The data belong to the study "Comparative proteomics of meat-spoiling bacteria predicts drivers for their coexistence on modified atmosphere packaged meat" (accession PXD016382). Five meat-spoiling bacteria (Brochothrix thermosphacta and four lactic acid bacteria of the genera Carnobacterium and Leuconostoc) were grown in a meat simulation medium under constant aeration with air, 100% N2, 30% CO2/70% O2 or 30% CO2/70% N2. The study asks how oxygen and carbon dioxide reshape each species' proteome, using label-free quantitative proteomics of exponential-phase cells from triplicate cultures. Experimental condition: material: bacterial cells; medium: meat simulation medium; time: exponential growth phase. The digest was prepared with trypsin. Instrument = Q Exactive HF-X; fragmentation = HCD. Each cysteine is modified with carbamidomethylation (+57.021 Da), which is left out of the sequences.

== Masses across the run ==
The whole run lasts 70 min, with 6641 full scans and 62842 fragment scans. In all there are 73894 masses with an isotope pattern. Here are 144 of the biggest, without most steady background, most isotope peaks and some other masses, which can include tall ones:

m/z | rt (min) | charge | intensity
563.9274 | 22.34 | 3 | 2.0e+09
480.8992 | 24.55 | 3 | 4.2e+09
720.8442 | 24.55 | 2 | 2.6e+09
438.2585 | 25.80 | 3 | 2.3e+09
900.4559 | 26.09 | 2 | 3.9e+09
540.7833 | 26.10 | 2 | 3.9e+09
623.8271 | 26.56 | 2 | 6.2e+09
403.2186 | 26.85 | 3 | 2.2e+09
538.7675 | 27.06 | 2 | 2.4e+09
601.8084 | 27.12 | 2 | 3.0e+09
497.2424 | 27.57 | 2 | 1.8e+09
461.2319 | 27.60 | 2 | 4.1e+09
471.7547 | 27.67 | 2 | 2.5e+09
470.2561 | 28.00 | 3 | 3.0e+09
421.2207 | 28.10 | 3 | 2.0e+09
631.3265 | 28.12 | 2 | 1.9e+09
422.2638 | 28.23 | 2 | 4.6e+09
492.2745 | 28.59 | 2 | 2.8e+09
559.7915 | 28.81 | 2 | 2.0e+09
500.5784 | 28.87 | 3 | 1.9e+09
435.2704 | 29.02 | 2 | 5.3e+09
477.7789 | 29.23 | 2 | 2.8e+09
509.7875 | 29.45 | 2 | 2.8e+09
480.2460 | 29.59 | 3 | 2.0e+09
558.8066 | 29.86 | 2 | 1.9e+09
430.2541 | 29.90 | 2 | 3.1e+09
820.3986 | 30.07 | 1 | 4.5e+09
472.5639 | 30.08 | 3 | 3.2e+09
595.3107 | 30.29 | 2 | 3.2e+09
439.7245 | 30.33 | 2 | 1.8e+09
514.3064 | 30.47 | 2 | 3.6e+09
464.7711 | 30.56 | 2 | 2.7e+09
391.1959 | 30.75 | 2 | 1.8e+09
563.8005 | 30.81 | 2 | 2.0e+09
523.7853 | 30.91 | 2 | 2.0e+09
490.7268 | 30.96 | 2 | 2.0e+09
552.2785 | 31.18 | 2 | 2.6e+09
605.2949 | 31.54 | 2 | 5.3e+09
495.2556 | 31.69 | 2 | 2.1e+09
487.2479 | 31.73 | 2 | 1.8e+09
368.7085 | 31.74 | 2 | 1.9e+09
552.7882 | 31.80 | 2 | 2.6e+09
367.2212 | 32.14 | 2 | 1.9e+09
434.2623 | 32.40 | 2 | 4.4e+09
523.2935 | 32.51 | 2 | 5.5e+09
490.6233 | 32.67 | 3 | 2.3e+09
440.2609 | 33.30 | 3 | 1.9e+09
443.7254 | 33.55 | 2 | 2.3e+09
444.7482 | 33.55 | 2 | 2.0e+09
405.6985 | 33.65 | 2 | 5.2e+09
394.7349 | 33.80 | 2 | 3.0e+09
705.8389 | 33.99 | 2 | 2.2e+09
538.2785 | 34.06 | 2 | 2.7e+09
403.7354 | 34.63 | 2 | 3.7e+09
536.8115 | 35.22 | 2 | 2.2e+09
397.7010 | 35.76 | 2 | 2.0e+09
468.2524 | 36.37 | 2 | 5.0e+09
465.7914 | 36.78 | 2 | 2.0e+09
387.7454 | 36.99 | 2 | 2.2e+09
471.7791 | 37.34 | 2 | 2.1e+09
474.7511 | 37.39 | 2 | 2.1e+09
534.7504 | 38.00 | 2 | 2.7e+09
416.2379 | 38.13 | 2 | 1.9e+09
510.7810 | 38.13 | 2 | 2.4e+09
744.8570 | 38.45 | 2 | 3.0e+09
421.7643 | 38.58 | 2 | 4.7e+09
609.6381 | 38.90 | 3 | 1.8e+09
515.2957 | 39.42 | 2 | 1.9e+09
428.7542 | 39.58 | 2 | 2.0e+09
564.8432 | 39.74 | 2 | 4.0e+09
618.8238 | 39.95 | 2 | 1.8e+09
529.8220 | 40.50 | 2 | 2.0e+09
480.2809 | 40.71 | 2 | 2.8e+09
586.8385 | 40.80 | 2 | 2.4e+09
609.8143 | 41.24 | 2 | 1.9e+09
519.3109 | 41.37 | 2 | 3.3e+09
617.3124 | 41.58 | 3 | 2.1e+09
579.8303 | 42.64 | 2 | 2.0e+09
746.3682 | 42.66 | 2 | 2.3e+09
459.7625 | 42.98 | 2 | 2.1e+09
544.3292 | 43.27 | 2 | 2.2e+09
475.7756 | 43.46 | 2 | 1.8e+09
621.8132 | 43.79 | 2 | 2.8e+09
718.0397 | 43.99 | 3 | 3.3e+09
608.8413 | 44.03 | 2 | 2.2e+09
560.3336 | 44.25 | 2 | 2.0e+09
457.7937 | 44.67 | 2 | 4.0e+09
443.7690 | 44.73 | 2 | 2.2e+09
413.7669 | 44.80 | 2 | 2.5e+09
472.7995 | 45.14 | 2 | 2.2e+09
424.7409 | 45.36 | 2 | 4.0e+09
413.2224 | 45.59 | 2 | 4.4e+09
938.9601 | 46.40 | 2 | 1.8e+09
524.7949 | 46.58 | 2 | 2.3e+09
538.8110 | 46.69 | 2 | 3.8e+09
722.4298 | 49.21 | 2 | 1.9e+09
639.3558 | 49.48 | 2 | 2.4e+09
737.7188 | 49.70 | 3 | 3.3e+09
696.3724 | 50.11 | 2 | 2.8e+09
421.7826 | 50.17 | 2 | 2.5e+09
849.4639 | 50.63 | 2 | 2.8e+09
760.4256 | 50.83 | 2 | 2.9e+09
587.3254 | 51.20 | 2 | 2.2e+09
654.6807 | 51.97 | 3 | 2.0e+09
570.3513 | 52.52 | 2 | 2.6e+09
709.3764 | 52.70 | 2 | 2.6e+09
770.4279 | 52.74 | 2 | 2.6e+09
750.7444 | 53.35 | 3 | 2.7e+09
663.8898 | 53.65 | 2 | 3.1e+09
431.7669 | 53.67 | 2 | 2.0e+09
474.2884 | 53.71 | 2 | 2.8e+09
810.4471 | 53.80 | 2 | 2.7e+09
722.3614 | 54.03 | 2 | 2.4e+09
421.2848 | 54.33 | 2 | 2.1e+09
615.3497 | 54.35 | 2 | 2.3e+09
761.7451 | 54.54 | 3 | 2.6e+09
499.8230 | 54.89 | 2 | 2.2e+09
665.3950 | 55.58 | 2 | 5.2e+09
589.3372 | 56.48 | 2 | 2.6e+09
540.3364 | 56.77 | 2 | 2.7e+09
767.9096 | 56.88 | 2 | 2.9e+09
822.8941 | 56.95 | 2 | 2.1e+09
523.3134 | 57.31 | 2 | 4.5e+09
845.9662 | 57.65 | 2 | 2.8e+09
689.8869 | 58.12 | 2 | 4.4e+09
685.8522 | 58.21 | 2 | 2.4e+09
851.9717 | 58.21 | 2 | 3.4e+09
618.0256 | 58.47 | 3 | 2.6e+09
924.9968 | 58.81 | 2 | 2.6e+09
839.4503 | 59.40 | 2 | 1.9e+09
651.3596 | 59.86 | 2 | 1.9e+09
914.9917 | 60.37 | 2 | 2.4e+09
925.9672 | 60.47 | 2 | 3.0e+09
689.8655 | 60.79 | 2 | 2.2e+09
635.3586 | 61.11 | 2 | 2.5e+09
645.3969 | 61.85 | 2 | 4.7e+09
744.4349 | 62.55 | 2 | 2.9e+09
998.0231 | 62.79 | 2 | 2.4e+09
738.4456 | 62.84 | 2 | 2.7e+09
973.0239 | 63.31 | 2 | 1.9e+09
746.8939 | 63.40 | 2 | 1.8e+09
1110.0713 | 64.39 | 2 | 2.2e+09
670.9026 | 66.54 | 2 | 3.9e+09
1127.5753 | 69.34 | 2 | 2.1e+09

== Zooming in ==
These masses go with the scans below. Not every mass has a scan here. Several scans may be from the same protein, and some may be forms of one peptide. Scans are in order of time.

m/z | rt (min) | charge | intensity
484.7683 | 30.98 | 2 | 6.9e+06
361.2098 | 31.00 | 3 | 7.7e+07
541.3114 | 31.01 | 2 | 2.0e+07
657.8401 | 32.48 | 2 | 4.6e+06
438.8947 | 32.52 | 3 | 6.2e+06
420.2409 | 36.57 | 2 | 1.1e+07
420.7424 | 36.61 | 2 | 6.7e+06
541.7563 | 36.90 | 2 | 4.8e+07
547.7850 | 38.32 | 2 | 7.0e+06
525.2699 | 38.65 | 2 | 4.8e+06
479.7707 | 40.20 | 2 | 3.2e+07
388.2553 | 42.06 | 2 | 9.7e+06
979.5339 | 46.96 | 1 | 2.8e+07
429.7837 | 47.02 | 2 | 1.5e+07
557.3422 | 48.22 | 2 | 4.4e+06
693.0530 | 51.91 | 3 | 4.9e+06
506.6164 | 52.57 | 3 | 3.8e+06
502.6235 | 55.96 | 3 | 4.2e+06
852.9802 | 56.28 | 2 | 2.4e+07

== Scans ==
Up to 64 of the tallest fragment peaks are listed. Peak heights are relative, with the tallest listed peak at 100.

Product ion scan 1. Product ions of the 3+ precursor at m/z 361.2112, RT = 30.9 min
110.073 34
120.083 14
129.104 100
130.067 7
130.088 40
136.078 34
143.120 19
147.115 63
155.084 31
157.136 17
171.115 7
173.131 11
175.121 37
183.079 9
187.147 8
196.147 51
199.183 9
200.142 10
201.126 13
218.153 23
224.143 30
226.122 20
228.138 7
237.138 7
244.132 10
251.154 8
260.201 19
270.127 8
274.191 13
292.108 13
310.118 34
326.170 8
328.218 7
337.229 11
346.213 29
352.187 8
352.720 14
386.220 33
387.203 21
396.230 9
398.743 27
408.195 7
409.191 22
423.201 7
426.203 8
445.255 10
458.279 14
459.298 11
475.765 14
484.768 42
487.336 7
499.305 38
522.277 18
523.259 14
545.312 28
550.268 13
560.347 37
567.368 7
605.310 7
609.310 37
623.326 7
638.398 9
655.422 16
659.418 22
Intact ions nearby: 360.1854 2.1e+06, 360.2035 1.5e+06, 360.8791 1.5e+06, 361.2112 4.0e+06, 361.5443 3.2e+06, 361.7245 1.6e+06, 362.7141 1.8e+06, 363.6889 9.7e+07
Fragment ions: 147.115 [y1 +K], 218.153 [y2 +A], 346.213 [y4 +GA], 459.298 [y5 +I], 560.347 [y6 +T], 659.418 [y7 +V], 398.743 [y8++ +H], 484.768 [y10++ +GD], 171.115 [b2 +IG], 423.201 [b4 +DH], 522.277 [b5 +V], 623.326 [b6 +T], 129.104 [y1-H2O], 130.088 [y1-NH3], 200.142 [y2-H2O], 201.126 [y2-NH3], 475.765 [y10-H2O++], 605.310 [b6-H2O], 143.120 [a2], 310.118 [internal-GDH], 409.191 [internal-GDHV], 110.073 [immonium H]
Plausible peptides:
1. IGDHVTIGAAK (confidence 99%)
Protein: ATP-dependent Clp protease ATP-binding subunit (RAK27_12115, A0AAW9JXQ5)

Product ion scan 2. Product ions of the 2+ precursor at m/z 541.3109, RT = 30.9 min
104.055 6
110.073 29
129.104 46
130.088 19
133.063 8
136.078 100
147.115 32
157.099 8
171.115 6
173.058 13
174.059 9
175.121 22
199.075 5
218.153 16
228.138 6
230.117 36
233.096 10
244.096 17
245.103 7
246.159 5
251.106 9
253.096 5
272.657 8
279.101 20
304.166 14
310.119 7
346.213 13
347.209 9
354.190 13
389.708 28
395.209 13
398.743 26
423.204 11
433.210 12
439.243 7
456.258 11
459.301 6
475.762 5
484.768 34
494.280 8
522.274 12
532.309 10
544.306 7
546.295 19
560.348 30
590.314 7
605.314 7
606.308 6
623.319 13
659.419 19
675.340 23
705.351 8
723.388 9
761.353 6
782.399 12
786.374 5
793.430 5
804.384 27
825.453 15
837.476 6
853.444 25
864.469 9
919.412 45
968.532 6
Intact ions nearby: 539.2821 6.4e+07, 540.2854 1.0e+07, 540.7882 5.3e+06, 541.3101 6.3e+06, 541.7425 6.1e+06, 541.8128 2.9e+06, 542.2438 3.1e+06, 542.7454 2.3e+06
Same neutral mass as scan 1, at another charge and at about the same time. The peaks in common include scan 1's y1, y2, y4, y5, y6, y7, y8++ and y10++.
Fragment ions: 147.115 [y1 +K], 218.153 [y2 +A], 346.213 [y4 +GA], 459.301 [y5 +I], 560.348 [y6 +T], 659.419 [y7 +V], 398.743 [y8++ +H], 456.258 [y9++ +D], 968.532 [y10 +G], 484.768 [y10++], 171.115 [b2 +IG], 423.204 [b4 +DH], 522.274 [b5 +V], 623.319 [b6 +T], 793.430 [b8 +IG], 864.469 [b9 +A], 129.104 [y1-H2O], 130.088 [y1-NH3], 475.762 [y10-H2O++], 605.314 [b6-H2O], 395.209 [a4], 494.280 [a5], 532.309 [precursor-H2O++], 310.119 [internal-GDH], 110.073 [immonium H]
Plausible peptides:
1. IGDHVTIGAAK (confidence 99%)
Protein: ATP-dependent Clp protease ATP-binding subunit (RAK27_12115, A0AAW9JXQ5)

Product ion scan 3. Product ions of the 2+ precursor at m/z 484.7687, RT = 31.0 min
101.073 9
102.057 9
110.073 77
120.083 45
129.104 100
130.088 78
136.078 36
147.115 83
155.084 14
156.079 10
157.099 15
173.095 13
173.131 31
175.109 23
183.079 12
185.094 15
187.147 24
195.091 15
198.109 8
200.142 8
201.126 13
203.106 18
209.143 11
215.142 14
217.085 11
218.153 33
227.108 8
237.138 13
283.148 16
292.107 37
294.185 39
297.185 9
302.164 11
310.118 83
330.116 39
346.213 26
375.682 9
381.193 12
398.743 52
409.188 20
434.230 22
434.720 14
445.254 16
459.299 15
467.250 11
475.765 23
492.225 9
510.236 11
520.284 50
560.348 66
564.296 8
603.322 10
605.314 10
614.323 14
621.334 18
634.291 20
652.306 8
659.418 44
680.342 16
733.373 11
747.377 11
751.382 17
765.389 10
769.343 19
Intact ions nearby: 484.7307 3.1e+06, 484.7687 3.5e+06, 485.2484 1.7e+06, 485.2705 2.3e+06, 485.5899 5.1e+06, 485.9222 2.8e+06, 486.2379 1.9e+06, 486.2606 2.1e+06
Relative to scan 2, this peptide measures about 113.08 Da lighter. The two peak together, so the shorter may have broken off the longer in the ion source. Recurring here: scan 2's y1, y2, y4, y5, y6, y7 and y8++. Shifted by that mass: scan 2's b4 to 310.118 (b3 here), b5 to 409.188 (b4 here), b6 to 510.236 (b5 here), b8 to 680.342 (b7 here), b9 to 751.382 (b8 here).
Fragment ions: 147.115 [y1 +K], 218.153 [y2 +A], 346.213 [y4 +GA], 459.299 [y5 +I], 560.348 [y6 +T], 659.418 [y7 +V], 398.743 [y8++ +H], 310.118 [b3 +GDH], 409.188 [b4 +V], 510.236 [b5 +T], 680.342 [b7 +IG], 751.382 [b8 +A], 129.104 [y1-H2O], 130.088 [y1-NH3], 200.142 [y2-H2O], 201.126 [y2-NH3], 292.107 [b3-H2O], 492.225 [b5-H2O], 605.314 [b6-H2O], 733.373 [b8-H2O], 381.193 [a4], 475.765 [precursor-H2O++], 187.147 [internal-TI-CO], 209.143 [internal-HV-CO], 215.142 [internal-TI], 237.138 [internal-HV], 110.073 [immonium H]
Plausible peptides:
1. GDHVTIGAAK (confidence 99%)
Protein: ATP-dependent Clp protease ATP-binding subunit (RAK27_12115, A0AAW9JXQ5)

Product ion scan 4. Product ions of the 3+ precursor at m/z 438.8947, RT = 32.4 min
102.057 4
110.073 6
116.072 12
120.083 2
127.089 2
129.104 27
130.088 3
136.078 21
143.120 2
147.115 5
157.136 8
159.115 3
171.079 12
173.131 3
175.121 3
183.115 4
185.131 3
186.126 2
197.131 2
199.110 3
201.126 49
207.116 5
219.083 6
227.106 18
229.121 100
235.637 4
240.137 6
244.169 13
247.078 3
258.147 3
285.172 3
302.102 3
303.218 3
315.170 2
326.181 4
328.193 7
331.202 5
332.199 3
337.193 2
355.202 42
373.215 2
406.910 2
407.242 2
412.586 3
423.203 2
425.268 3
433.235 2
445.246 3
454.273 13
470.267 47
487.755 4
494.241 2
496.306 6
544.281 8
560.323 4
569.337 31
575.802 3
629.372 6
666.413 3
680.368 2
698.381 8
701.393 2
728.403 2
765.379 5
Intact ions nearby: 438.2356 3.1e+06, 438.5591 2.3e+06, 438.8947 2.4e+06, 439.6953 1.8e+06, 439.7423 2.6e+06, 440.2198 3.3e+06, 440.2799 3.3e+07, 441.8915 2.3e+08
Fragment ions: 147.115 [y1 +K], 332.199 [y3 +QG], 544.281 [y5 +PD], 728.403 [y7 +AL], 433.235 [y8++ +H], 575.802 [y11++ +AVD], 129.104 [y1-H2O], 130.088 [y1-NH3], 186.126 [y2-H2O], 315.170 [y3-NH3], 207.116 [a2], 110.073 [immonium H], 136.078 [immonium Y]
Plausible peptides:
1. YAVDHALPDQGK at M+1 (confidence 90%)
Protein: GntR family transcriptional regulator (RAK27_00955, A0AAW9JL05)

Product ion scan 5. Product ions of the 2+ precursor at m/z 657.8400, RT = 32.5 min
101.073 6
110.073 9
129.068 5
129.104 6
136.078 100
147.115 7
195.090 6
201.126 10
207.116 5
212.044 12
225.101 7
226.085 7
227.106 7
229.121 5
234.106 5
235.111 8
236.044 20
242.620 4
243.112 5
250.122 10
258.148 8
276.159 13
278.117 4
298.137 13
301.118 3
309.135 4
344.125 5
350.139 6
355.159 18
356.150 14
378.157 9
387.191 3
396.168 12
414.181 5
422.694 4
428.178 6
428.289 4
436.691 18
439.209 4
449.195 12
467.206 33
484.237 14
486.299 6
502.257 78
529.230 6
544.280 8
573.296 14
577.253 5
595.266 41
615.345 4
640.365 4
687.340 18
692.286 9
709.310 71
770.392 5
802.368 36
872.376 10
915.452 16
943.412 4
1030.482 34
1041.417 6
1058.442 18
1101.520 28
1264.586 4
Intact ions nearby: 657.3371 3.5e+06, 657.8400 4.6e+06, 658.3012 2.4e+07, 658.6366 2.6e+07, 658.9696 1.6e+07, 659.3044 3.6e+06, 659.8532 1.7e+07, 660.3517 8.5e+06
Fragment ions: no assignments
Plausible peptides: no reliable match

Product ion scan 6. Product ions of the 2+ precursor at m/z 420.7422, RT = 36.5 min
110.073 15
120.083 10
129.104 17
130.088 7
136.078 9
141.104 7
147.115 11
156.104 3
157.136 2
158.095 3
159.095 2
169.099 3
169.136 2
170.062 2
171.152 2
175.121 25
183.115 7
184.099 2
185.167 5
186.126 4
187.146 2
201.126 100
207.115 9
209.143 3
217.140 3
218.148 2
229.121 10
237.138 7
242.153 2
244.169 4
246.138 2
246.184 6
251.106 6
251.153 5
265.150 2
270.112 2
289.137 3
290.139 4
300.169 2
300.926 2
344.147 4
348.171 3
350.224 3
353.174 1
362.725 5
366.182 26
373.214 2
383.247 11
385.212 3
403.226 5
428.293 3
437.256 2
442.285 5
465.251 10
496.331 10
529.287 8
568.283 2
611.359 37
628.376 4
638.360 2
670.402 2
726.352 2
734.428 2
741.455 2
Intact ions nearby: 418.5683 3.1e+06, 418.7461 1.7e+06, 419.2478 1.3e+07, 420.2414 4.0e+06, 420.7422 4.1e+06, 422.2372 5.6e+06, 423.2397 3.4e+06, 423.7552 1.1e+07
Fragment ions: 147.115 [y1 +K], 246.184 [y2 +V], 383.247 [y3 +H], 496.331 [y4 +I], 611.359 [y5 +D], 362.725 [y6++ +L], 229.121 [b2 +DL], 344.147 [b3 +D], 129.104 [y1-H2O], 130.088 [y1-NH3], 201.126 [a2], 209.143 [internal-HV-CO], 237.138 [internal-HV], 251.153 [internal-IH], 350.224 [internal-IHV], 366.182 [internal-DIH], 465.251 [internal-DIHV], 110.073 [immonium H]
Plausible peptides:
1. DLDIHVK at M+1 (confidence 99%)
Protein: ATP-dependent Clp protease ATP-binding subunit (RAK27_12115, A0AAW9JXQ5)

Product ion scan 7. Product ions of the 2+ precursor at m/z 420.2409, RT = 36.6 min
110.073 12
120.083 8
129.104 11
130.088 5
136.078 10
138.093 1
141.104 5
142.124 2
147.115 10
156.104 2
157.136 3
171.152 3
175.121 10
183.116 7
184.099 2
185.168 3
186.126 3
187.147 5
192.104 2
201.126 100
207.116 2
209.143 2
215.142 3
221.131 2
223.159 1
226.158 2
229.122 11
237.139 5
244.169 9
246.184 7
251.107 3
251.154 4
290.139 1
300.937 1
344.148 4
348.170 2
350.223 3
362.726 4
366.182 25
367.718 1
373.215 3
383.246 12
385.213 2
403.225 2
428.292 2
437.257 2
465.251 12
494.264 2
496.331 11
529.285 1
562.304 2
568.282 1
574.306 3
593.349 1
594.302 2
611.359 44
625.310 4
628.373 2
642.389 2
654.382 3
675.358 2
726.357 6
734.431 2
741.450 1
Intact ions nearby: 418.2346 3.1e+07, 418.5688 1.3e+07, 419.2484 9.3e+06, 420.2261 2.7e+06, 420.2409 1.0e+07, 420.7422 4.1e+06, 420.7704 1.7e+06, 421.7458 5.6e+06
Fragment ions: 147.115 [y1 +K], 246.184 [y2 +V], 383.246 [y3 +H], 496.331 [y4 +I], 611.359 [y5 +D], 362.726 [y6++ +L], 229.122 [b2 +DL], 344.148 [b3 +D], 594.302 [b5 +IH], 129.104 [y1-H2O], 130.088 [y1-NH3], 593.349 [y5-H2O], 675.358 [b6-H2O], 201.126 [a2], 209.143 [internal-HV-CO], 223.159 [internal-IH-CO], 237.139 [internal-HV], 251.154 [internal-IH], 350.223 [internal-IHV], 366.182 [internal-DIH], 465.251 [internal-DIHV], 110.073 [immonium H]
Plausible peptides:
1. DLDIHVK (confidence 99%)
Protein: ATP-dependent Clp protease ATP-binding subunit (RAK27_12115, A0AAW9JXQ5)

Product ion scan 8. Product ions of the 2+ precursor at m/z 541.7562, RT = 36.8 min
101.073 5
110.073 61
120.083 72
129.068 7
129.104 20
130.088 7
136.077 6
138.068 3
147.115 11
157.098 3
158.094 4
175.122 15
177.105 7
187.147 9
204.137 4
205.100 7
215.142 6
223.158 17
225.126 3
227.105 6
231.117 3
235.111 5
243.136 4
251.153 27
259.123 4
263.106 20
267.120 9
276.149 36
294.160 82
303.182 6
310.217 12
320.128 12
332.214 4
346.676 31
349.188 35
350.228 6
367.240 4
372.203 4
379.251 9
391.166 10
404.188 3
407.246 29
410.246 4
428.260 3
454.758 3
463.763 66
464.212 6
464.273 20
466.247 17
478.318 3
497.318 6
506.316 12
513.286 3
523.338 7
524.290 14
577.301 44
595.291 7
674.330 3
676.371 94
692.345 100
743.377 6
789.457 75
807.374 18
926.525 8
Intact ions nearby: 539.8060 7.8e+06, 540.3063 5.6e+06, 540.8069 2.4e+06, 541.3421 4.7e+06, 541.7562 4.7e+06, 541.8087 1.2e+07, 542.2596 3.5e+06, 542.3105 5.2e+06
Fragment ions: 175.122 [y1 +R], 303.182 [y3 +GA], 466.247 [y4 +Y], 595.291 [y5 +E], 692.345 [y6 +P], 346.676 [y6++], 807.374 [y7 +D], 404.188 [y7++], 129.068 [b2 +AG], 391.166 [b4 +FD], 158.094 [y1-NH3], 674.330 [y6-H2O], 101.073 [a2], 320.128 [internal-GFD], 120.083 [immonium F], 136.077 [immonium Y]
Plausible peptides:
1. AGFDPEYGAR (confidence 99%)
Protein: ATP-dependent Clp protease ATP-binding subunit (RAK27_12115, A0AAW9JXQ5)

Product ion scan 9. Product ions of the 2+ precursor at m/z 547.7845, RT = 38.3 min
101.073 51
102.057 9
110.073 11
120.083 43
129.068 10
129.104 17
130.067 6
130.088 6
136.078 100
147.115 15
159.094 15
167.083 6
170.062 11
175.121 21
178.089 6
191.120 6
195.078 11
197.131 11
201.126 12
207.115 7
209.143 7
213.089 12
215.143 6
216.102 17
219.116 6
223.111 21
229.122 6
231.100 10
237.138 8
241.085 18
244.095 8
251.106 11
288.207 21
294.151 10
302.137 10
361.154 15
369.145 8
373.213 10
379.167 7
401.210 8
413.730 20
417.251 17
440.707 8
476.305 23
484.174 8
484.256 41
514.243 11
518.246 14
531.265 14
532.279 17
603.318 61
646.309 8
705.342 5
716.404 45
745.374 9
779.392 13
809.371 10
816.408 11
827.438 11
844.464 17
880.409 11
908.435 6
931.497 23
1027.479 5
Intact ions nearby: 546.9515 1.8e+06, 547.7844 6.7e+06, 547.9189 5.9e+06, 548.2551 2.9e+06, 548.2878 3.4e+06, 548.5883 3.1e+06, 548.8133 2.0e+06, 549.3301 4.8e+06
Fragment ions: 175.121 [y1 +R], 288.207 [y2 +I], 417.251 [y3 +E], 532.279 [y4 +D], 603.318 [y5 +A], 716.404 [y6 +I], 844.464 [y7 +Q], 931.497 [y8 +S], 251.106 [b2 +YS], 379.167 [b3 +Q], 827.438 [y7-NH3], 413.730 [y7-H2O++], 361.154 [b3-H2O], 223.111 [a2], 216.102 [internal-SQ], 101.073 [immonium Q], 102.057 [immonium E], 136.078 [immonium Y]
Plausible peptides:
1. YSQIADEIR (confidence 99%)
Protein: GntR family transcriptional regulator (RAK27_00955, A0AAW9JL05)
Apparently also in the isolation window: EEQDLFAYQSHM[Oxidation]K, charge 3, m/z 547.92; its peaks: 147.115 [y1], 294.151 [y2], 518.246 [y4], 646.309 [y5], 809.371 [y6], 880.409 [y7], 1027.479 [y8]

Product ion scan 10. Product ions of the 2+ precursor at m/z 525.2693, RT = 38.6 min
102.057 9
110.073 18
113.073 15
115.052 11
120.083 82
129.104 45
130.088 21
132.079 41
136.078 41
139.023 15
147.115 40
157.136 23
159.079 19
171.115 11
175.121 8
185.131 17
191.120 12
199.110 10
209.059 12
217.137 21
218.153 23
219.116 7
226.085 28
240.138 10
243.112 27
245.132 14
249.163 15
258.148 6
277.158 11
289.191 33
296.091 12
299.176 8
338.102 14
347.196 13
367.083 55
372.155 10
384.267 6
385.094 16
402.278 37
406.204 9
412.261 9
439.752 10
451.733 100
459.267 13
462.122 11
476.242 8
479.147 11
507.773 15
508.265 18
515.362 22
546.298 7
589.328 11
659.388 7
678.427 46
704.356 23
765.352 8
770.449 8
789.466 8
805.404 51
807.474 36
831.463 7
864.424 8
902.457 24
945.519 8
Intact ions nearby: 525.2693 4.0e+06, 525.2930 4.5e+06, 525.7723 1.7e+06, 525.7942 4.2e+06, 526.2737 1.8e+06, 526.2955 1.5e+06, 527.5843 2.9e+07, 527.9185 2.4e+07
Fragment ions: 147.115 [y1 +K], 347.196 [y3 +AE], 476.242 [y4 +E], 589.328 [y5 +I], 704.356 [y6 +D], 805.404 [y7 +T], 902.457 [y8 +P], 451.733 [y8++], 245.132 [b2 +FP], 129.104 [y1-H2O], 130.088 [y1-NH3], 258.148 [y2-H2O], 217.137 [a2], 102.057 [immonium E], 120.083 [immonium F]
Plausible peptides:
1. FPTDIEAEK (confidence 99%)
Protein: GntR family transcriptional regulator (RAK27_00955, A0AAW9JL05)

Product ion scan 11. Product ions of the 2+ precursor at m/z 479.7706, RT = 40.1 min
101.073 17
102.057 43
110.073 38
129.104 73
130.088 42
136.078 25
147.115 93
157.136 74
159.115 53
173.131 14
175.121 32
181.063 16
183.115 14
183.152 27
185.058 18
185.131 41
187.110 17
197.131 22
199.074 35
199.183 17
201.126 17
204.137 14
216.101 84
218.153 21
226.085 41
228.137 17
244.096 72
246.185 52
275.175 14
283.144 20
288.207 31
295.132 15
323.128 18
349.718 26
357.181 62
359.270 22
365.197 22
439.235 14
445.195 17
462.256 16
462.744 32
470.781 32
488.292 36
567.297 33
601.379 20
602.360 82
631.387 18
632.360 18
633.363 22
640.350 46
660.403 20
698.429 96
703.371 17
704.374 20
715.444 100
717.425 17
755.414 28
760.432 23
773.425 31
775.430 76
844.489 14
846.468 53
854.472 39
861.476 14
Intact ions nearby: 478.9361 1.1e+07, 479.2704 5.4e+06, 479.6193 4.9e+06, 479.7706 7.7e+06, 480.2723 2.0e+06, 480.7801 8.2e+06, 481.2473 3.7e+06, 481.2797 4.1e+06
Fragment ions: 147.115 [y1 +K], 246.185 [y2 +V], 359.270 [y3 +I], 602.360 [y5 +NE], 715.444 [y6 +L], 844.489 [y7 +E], 244.096 [b2 +NE], 357.181 [b3 +L], 129.104 [y1-H2O], 130.088 [y1-NH3], 226.085 [b2-H2O], 216.101 [a2], 102.057 [immonium E]
Plausible peptides:
1. NELNEIVK (confidence 99%)
Protein: ATP-dependent Clp protease ATP-binding subunit (RAK27_12115, A0AAW9JXQ5)
Apparently also in the isolation window: KASAPGQVPIAELR, charge 3, m/z 479.62; its peaks: 175.121 [y1], 288.207 [y2], 488.292 [y4], 601.379 [y5], 640.350 [b7], 698.429 [y6]

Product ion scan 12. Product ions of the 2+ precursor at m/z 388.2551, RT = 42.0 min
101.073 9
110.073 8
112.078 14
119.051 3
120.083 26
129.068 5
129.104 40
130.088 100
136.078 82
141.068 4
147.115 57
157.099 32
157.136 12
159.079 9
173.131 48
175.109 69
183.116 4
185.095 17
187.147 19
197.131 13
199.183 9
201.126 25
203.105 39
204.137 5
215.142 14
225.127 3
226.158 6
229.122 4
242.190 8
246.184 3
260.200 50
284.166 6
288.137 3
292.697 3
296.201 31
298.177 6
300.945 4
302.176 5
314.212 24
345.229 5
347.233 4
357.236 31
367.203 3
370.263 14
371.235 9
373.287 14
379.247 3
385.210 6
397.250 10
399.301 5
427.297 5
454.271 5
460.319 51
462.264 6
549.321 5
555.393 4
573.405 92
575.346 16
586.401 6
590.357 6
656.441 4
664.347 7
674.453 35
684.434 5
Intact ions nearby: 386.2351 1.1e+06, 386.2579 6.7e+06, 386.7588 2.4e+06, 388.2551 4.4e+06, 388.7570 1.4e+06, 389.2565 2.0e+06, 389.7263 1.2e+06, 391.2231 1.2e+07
Fragment ions: 147.115 [y1 +K], 260.200 [y2 +L], 373.287 [y3 +I], 460.319 [y4 +S], 573.405 [y5 +L], 674.453 [y6 +T], 203.105 [b2 +TT], 129.104 [y1-H2O], 130.088 [y1-NH3], 242.190 [y2-H2O], 555.393 [y5-H2O], 656.441 [y6-H2O], 185.095 [b2-H2O], 298.177 [b3-H2O], 385.210 [b4-H2O], 175.109 [a2], 379.247 [precursor-H2O++], 173.131 [internal-LS-CO], 183.116 [internal-LS-H2O], 187.147 [internal-TL-CO], 197.131 [internal-TL-H2O], 201.126 [internal-LS], 215.142 [internal-TL], 284.166 [internal-TLS-H2O], 296.201 [internal-LSI-H2O], 302.176 [internal-TLS], 314.212 [internal-LSI], 427.297 [internal-LSIL]
Plausible peptides:
1. TTLSILK (confidence 99%)
Protein: ATP-binding cassette domain-containing protein (RAK27_09625, A0AAW9JTT1)

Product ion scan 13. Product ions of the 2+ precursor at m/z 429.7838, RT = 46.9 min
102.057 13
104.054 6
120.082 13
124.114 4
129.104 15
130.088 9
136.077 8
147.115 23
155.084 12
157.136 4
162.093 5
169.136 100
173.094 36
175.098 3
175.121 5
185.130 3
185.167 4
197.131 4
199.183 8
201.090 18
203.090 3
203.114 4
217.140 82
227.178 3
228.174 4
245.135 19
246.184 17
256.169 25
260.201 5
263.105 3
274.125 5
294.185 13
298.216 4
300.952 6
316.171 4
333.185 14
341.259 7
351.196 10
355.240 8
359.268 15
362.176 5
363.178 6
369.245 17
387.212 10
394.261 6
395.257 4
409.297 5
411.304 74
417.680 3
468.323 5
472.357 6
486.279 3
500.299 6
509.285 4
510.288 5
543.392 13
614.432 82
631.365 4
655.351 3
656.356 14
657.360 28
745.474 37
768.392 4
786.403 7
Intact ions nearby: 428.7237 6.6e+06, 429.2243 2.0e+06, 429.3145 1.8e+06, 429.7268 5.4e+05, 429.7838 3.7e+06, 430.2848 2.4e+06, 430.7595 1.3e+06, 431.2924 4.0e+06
Fragment ions: 147.115 [y1 +K], 246.184 [y2 +V], 359.268 [y3 +I], 472.357 [y4 +I], 543.392 [y5 +A], 614.432 [y6 +A], 745.474 [y7 +M], 245.135 [b2 +LM], 316.171 [b3 +A], 387.212 [b4 +A], 500.299 [b5 +I], 129.104 [y1-H2O], 130.088 [y1-NH3], 228.174 [y2-H2O], 341.259 [y3-H2O], 217.140 [a2], 256.169 [internal-AAI], 274.125 [internal-MAA], 298.216 [internal-AII], 104.054 [immonium M]
Plausible peptides:
1. LMAAIIVK (confidence 99%)
Protein: ATP-dependent Clp protease ATP-binding subunit (RAK27_12115, A0AAW9JXQ5)

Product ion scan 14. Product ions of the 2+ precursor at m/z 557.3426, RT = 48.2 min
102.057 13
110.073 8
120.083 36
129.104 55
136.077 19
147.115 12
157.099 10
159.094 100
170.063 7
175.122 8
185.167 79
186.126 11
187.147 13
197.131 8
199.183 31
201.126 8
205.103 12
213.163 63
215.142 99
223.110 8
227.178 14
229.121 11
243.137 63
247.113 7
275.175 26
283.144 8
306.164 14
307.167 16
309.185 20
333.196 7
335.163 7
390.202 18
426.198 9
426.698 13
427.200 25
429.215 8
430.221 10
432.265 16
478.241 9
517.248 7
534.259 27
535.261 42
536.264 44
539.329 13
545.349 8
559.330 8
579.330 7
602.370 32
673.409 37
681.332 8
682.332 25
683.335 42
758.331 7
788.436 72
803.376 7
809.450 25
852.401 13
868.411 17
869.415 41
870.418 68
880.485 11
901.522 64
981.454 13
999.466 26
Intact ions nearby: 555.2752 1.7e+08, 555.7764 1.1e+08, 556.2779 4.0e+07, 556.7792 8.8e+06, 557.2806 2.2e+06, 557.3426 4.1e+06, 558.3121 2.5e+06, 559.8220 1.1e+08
Fragment ions: 175.122 [y1 +R], 333.196 [y3 +SA], 432.265 [y4 +V], 545.349 [y5 +I], 602.370 [y6 +G], 673.409 [y7 +A], 788.436 [y8 +D], 901.522 [y9 +I], 213.163 [b2 +VL], 185.167 [a2]
Plausible peptides:
1. VLIDAGIVSAR (confidence 99%)
Protein: Metalloregulator ArsR/SmtB family transcription factor (RAK27_17555, A0AAW9K791)

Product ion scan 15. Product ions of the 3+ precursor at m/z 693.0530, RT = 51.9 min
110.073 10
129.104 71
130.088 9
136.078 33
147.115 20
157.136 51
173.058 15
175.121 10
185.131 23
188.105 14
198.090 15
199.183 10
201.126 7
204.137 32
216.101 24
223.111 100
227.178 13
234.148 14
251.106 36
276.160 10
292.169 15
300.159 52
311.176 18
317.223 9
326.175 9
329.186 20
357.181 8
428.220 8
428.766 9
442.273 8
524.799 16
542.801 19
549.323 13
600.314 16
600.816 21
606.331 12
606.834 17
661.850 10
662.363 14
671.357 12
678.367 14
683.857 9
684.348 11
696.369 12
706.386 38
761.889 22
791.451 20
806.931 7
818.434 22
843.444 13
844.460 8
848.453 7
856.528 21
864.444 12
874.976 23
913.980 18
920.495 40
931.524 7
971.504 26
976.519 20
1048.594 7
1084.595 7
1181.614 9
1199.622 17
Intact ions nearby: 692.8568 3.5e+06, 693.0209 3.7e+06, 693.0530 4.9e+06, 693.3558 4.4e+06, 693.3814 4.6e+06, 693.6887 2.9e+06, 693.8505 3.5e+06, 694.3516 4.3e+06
Fragment ions: 147.115 [y1 +K], 276.160 [y2 +E], 848.453 [y7], 976.519 [y9 +GA], 696.369 [y13++], 761.889 [y14++ +M], 818.434 [y15++ +I], 874.976 [y16++ +L], 931.524 [y17++ +I], 216.101 [b2 +NT], 329.186 [b3 +I], 442.273 [b4 +L], 129.104 [y1-H2O], 130.088 [y1-NH3], 198.090 [b2-H2O], 311.176 [b3-H2O], 971.504 [b9-NH3], 1084.595 [b10-NH3], 188.105 [a2]
Plausible peptides:
1. NTILIMTSNLGATSLRDEK (confidence 90%)
Protein: ATP-dependent Clp protease ATP-binding subunit (RAK27_12115, A0AAW9JXQ5)

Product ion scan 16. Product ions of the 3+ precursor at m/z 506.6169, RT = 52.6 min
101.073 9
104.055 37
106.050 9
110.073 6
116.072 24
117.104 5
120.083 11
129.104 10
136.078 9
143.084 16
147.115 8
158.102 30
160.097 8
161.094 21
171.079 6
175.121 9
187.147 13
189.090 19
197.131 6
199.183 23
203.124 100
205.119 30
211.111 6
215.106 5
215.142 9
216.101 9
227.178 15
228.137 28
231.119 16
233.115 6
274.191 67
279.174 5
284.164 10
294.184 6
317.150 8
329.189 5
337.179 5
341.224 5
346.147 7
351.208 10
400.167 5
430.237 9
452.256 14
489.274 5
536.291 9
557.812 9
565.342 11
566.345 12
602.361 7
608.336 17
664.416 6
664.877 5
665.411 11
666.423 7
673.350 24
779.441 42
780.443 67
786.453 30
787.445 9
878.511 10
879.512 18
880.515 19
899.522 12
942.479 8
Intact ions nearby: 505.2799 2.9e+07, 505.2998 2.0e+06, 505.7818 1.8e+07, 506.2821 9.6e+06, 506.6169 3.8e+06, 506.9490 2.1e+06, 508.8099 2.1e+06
Fragment ions: 175.121 [y1 +R], 274.191 [y2 +V], 536.291 [y4 +FD], 673.350 [y5 +H], 337.179 [y5++], 899.522 [y7 +IL], 557.812 [y9++ +SQ], 608.336 [y10++ +T], 664.877 [y11++ +I], 189.090 [b2 +ST], 171.079 [b2-H2O], 284.164 [b3-H2O], 161.094 [a2], 317.150 [internal-TSQ], 400.167 [internal-HFD], 430.237 [internal-ITSQ], 101.073 [immonium Q], 110.073 [immonium H], 120.083 [immonium F]
Plausible peptides:
1. STITSQILHFDVR at M+1 (confidence 99%)
Protein: GntR family transcriptional regulator (RAK27_00955, A0AAW9JL05)

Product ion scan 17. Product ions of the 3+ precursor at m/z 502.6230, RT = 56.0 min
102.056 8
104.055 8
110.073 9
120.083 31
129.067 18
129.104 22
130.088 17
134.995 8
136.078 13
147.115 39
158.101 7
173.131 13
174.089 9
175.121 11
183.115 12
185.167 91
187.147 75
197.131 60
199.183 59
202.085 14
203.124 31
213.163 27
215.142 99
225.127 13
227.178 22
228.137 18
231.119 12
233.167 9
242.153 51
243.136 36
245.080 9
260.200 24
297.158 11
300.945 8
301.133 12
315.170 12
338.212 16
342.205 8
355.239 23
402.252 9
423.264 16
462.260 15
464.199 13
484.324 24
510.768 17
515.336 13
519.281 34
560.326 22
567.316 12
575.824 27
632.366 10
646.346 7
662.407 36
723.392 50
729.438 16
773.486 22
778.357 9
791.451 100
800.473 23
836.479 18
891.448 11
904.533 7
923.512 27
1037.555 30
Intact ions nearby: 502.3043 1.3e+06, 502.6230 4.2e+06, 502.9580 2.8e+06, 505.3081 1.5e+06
Fragment ions: 147.115 [y1 +K], 260.200 [y2 +I], 423.264 [y3 +Y], 560.326 [y4 +H], 723.392 [y5 +Y], 836.479 [y6 +I], 923.512 [y7 +S], 462.260 [y7++], 1037.555 [y8 +N], 519.281 [y8++], 575.824 [y9++ +L], 632.366 [y10++ +L], 243.136 [b2 +EI], 129.104 [y1-H2O], 130.088 [y1-NH3], 510.768 [y8-NH3++], 567.316 [y9-NH3++], 225.127 [b2-H2O], 338.212 [b3-H2O], 102.056 [a1], 215.142 [a2], 297.158 [internal-LNS-H2O], 315.170 [internal-LNS], 464.199 [internal-YHY], 110.073 [immonium H], 136.078 [immonium Y]
Plausible peptides:
1. EILLNSIYHYIK (confidence 99%)
Protein: GntR family transcriptional regulator (RAK27_00955, A0AAW9JL05)

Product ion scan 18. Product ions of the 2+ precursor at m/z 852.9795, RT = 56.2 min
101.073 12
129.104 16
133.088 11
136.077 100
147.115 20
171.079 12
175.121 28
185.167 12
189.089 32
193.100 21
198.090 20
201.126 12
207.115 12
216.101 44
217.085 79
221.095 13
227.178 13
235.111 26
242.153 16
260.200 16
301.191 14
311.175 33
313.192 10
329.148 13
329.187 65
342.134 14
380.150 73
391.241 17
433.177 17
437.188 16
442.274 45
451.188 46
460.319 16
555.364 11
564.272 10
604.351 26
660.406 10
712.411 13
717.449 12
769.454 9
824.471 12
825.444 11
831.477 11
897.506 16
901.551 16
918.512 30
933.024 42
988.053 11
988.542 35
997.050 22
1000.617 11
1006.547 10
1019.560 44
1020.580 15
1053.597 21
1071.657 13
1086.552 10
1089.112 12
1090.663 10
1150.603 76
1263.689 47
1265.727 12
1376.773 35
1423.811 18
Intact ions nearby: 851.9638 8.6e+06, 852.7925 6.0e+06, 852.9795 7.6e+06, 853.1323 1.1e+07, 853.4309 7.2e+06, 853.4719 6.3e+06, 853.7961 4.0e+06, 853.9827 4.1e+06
Against scan 15, the neutral mass is about 372.19 Da lighter. Shared peaks include that scan's b2, b3 and b4.
Fragment ions: 175.121 [y1 +R], 604.351 [y6], 831.477 [y8 +NL], 918.512 [y9 +S], 1019.560 [y10 +T], 1150.603 [y11 +M], 1263.689 [y12 +I], 1376.773 [y13 +L], 216.101 [b2 +NT], 329.187 [b3 +I], 442.274 [b4 +L], 198.090 [b2-H2O], 311.175 [b3-H2O], 301.191 [a3], 242.153 [internal-LGA]
Plausible peptides:
1. NTILIMTSNLGATSLR (confidence 99%)
Protein: ATP-dependent Clp protease ATP-binding subunit (RAK27_12115, A0AAW9JXQ5)

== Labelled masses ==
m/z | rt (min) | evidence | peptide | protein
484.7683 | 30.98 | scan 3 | GDHVTIGAAK | ATP-dependent Clp protease ATP-binding subunit (A0AAW9JXQ5)
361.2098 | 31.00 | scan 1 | IGDHVTIGAAK | ATP-dependent Clp protease ATP-binding subunit (A0AAW9JXQ5)
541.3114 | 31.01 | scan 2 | IGDHVTIGAAK | ATP-dependent Clp protease ATP-binding subunit (A0AAW9JXQ5)
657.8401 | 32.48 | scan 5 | not assigned | -
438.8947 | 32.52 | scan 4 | YAVDHALPDQGK at M+1 | GntR family transcriptional regulator (A0AAW9JL05)
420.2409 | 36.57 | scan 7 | DLDIHVK | ATP-dependent Clp protease ATP-binding subunit (A0AAW9JXQ5)
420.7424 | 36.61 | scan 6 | DLDIHVK at M+1 | ATP-dependent Clp protease ATP-binding subunit (A0AAW9JXQ5)
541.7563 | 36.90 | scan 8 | AGFDPEYGAR | ATP-dependent Clp protease ATP-binding subunit (A0AAW9JXQ5)
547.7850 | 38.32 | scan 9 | YSQIADEIR | GntR family transcriptional regulator (A0AAW9JL05)
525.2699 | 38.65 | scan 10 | FPTDIEAEK | GntR family transcriptional regulator (A0AAW9JL05)
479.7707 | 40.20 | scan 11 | NELNEIVK | ATP-dependent Clp protease ATP-binding subunit (A0AAW9JXQ5)
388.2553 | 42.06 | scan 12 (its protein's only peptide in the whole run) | TTLSILK | ATP-binding cassette domain-containing protein (A0AAW9JTT1) (rests on one peptide)
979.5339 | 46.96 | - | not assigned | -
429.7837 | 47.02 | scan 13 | LMAAIIVK | ATP-dependent Clp protease ATP-binding subunit (A0AAW9JXQ5)
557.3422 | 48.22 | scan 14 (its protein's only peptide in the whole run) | VLIDAGIVSAR | Metalloregulator ArsR/SmtB family transcription factor (A0AAW9K791) (rests on one peptide)
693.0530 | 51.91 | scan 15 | NTILIMTSNLGATSLRDEK | ATP-dependent Clp protease ATP-binding subunit (A0AAW9JXQ5)
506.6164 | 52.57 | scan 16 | STITSQILHFDVR at M+1 | GntR family transcriptional regulator (A0AAW9JL05)
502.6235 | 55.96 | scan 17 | EILLNSIYHYIK | GntR family transcriptional regulator (A0AAW9JL05)
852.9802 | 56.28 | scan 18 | NTILIMTSNLGATSLR | ATP-dependent Clp protease ATP-binding subunit (A0AAW9JXQ5)

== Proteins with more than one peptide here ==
- Scans 1, 2, 3, 6, 7, 8, 11, 13, 15 and 18: 8 peptides of ATP-dependent Clp protease ATP-binding subunit (RAK27_12115, A0AAW9JXQ5). These scans cover residues 661-679, 727-742, 746-752, 764-773 and 798-808 of its 830 residues.
- Scans 4, 9, 10, 16 and 17: 5 peptides of GntR family transcriptional regulator (RAK27_00955, A0AAW9JL05). These scans cover residues 4-12, 20-31, 94-115 and 156-167 of its 239 residues.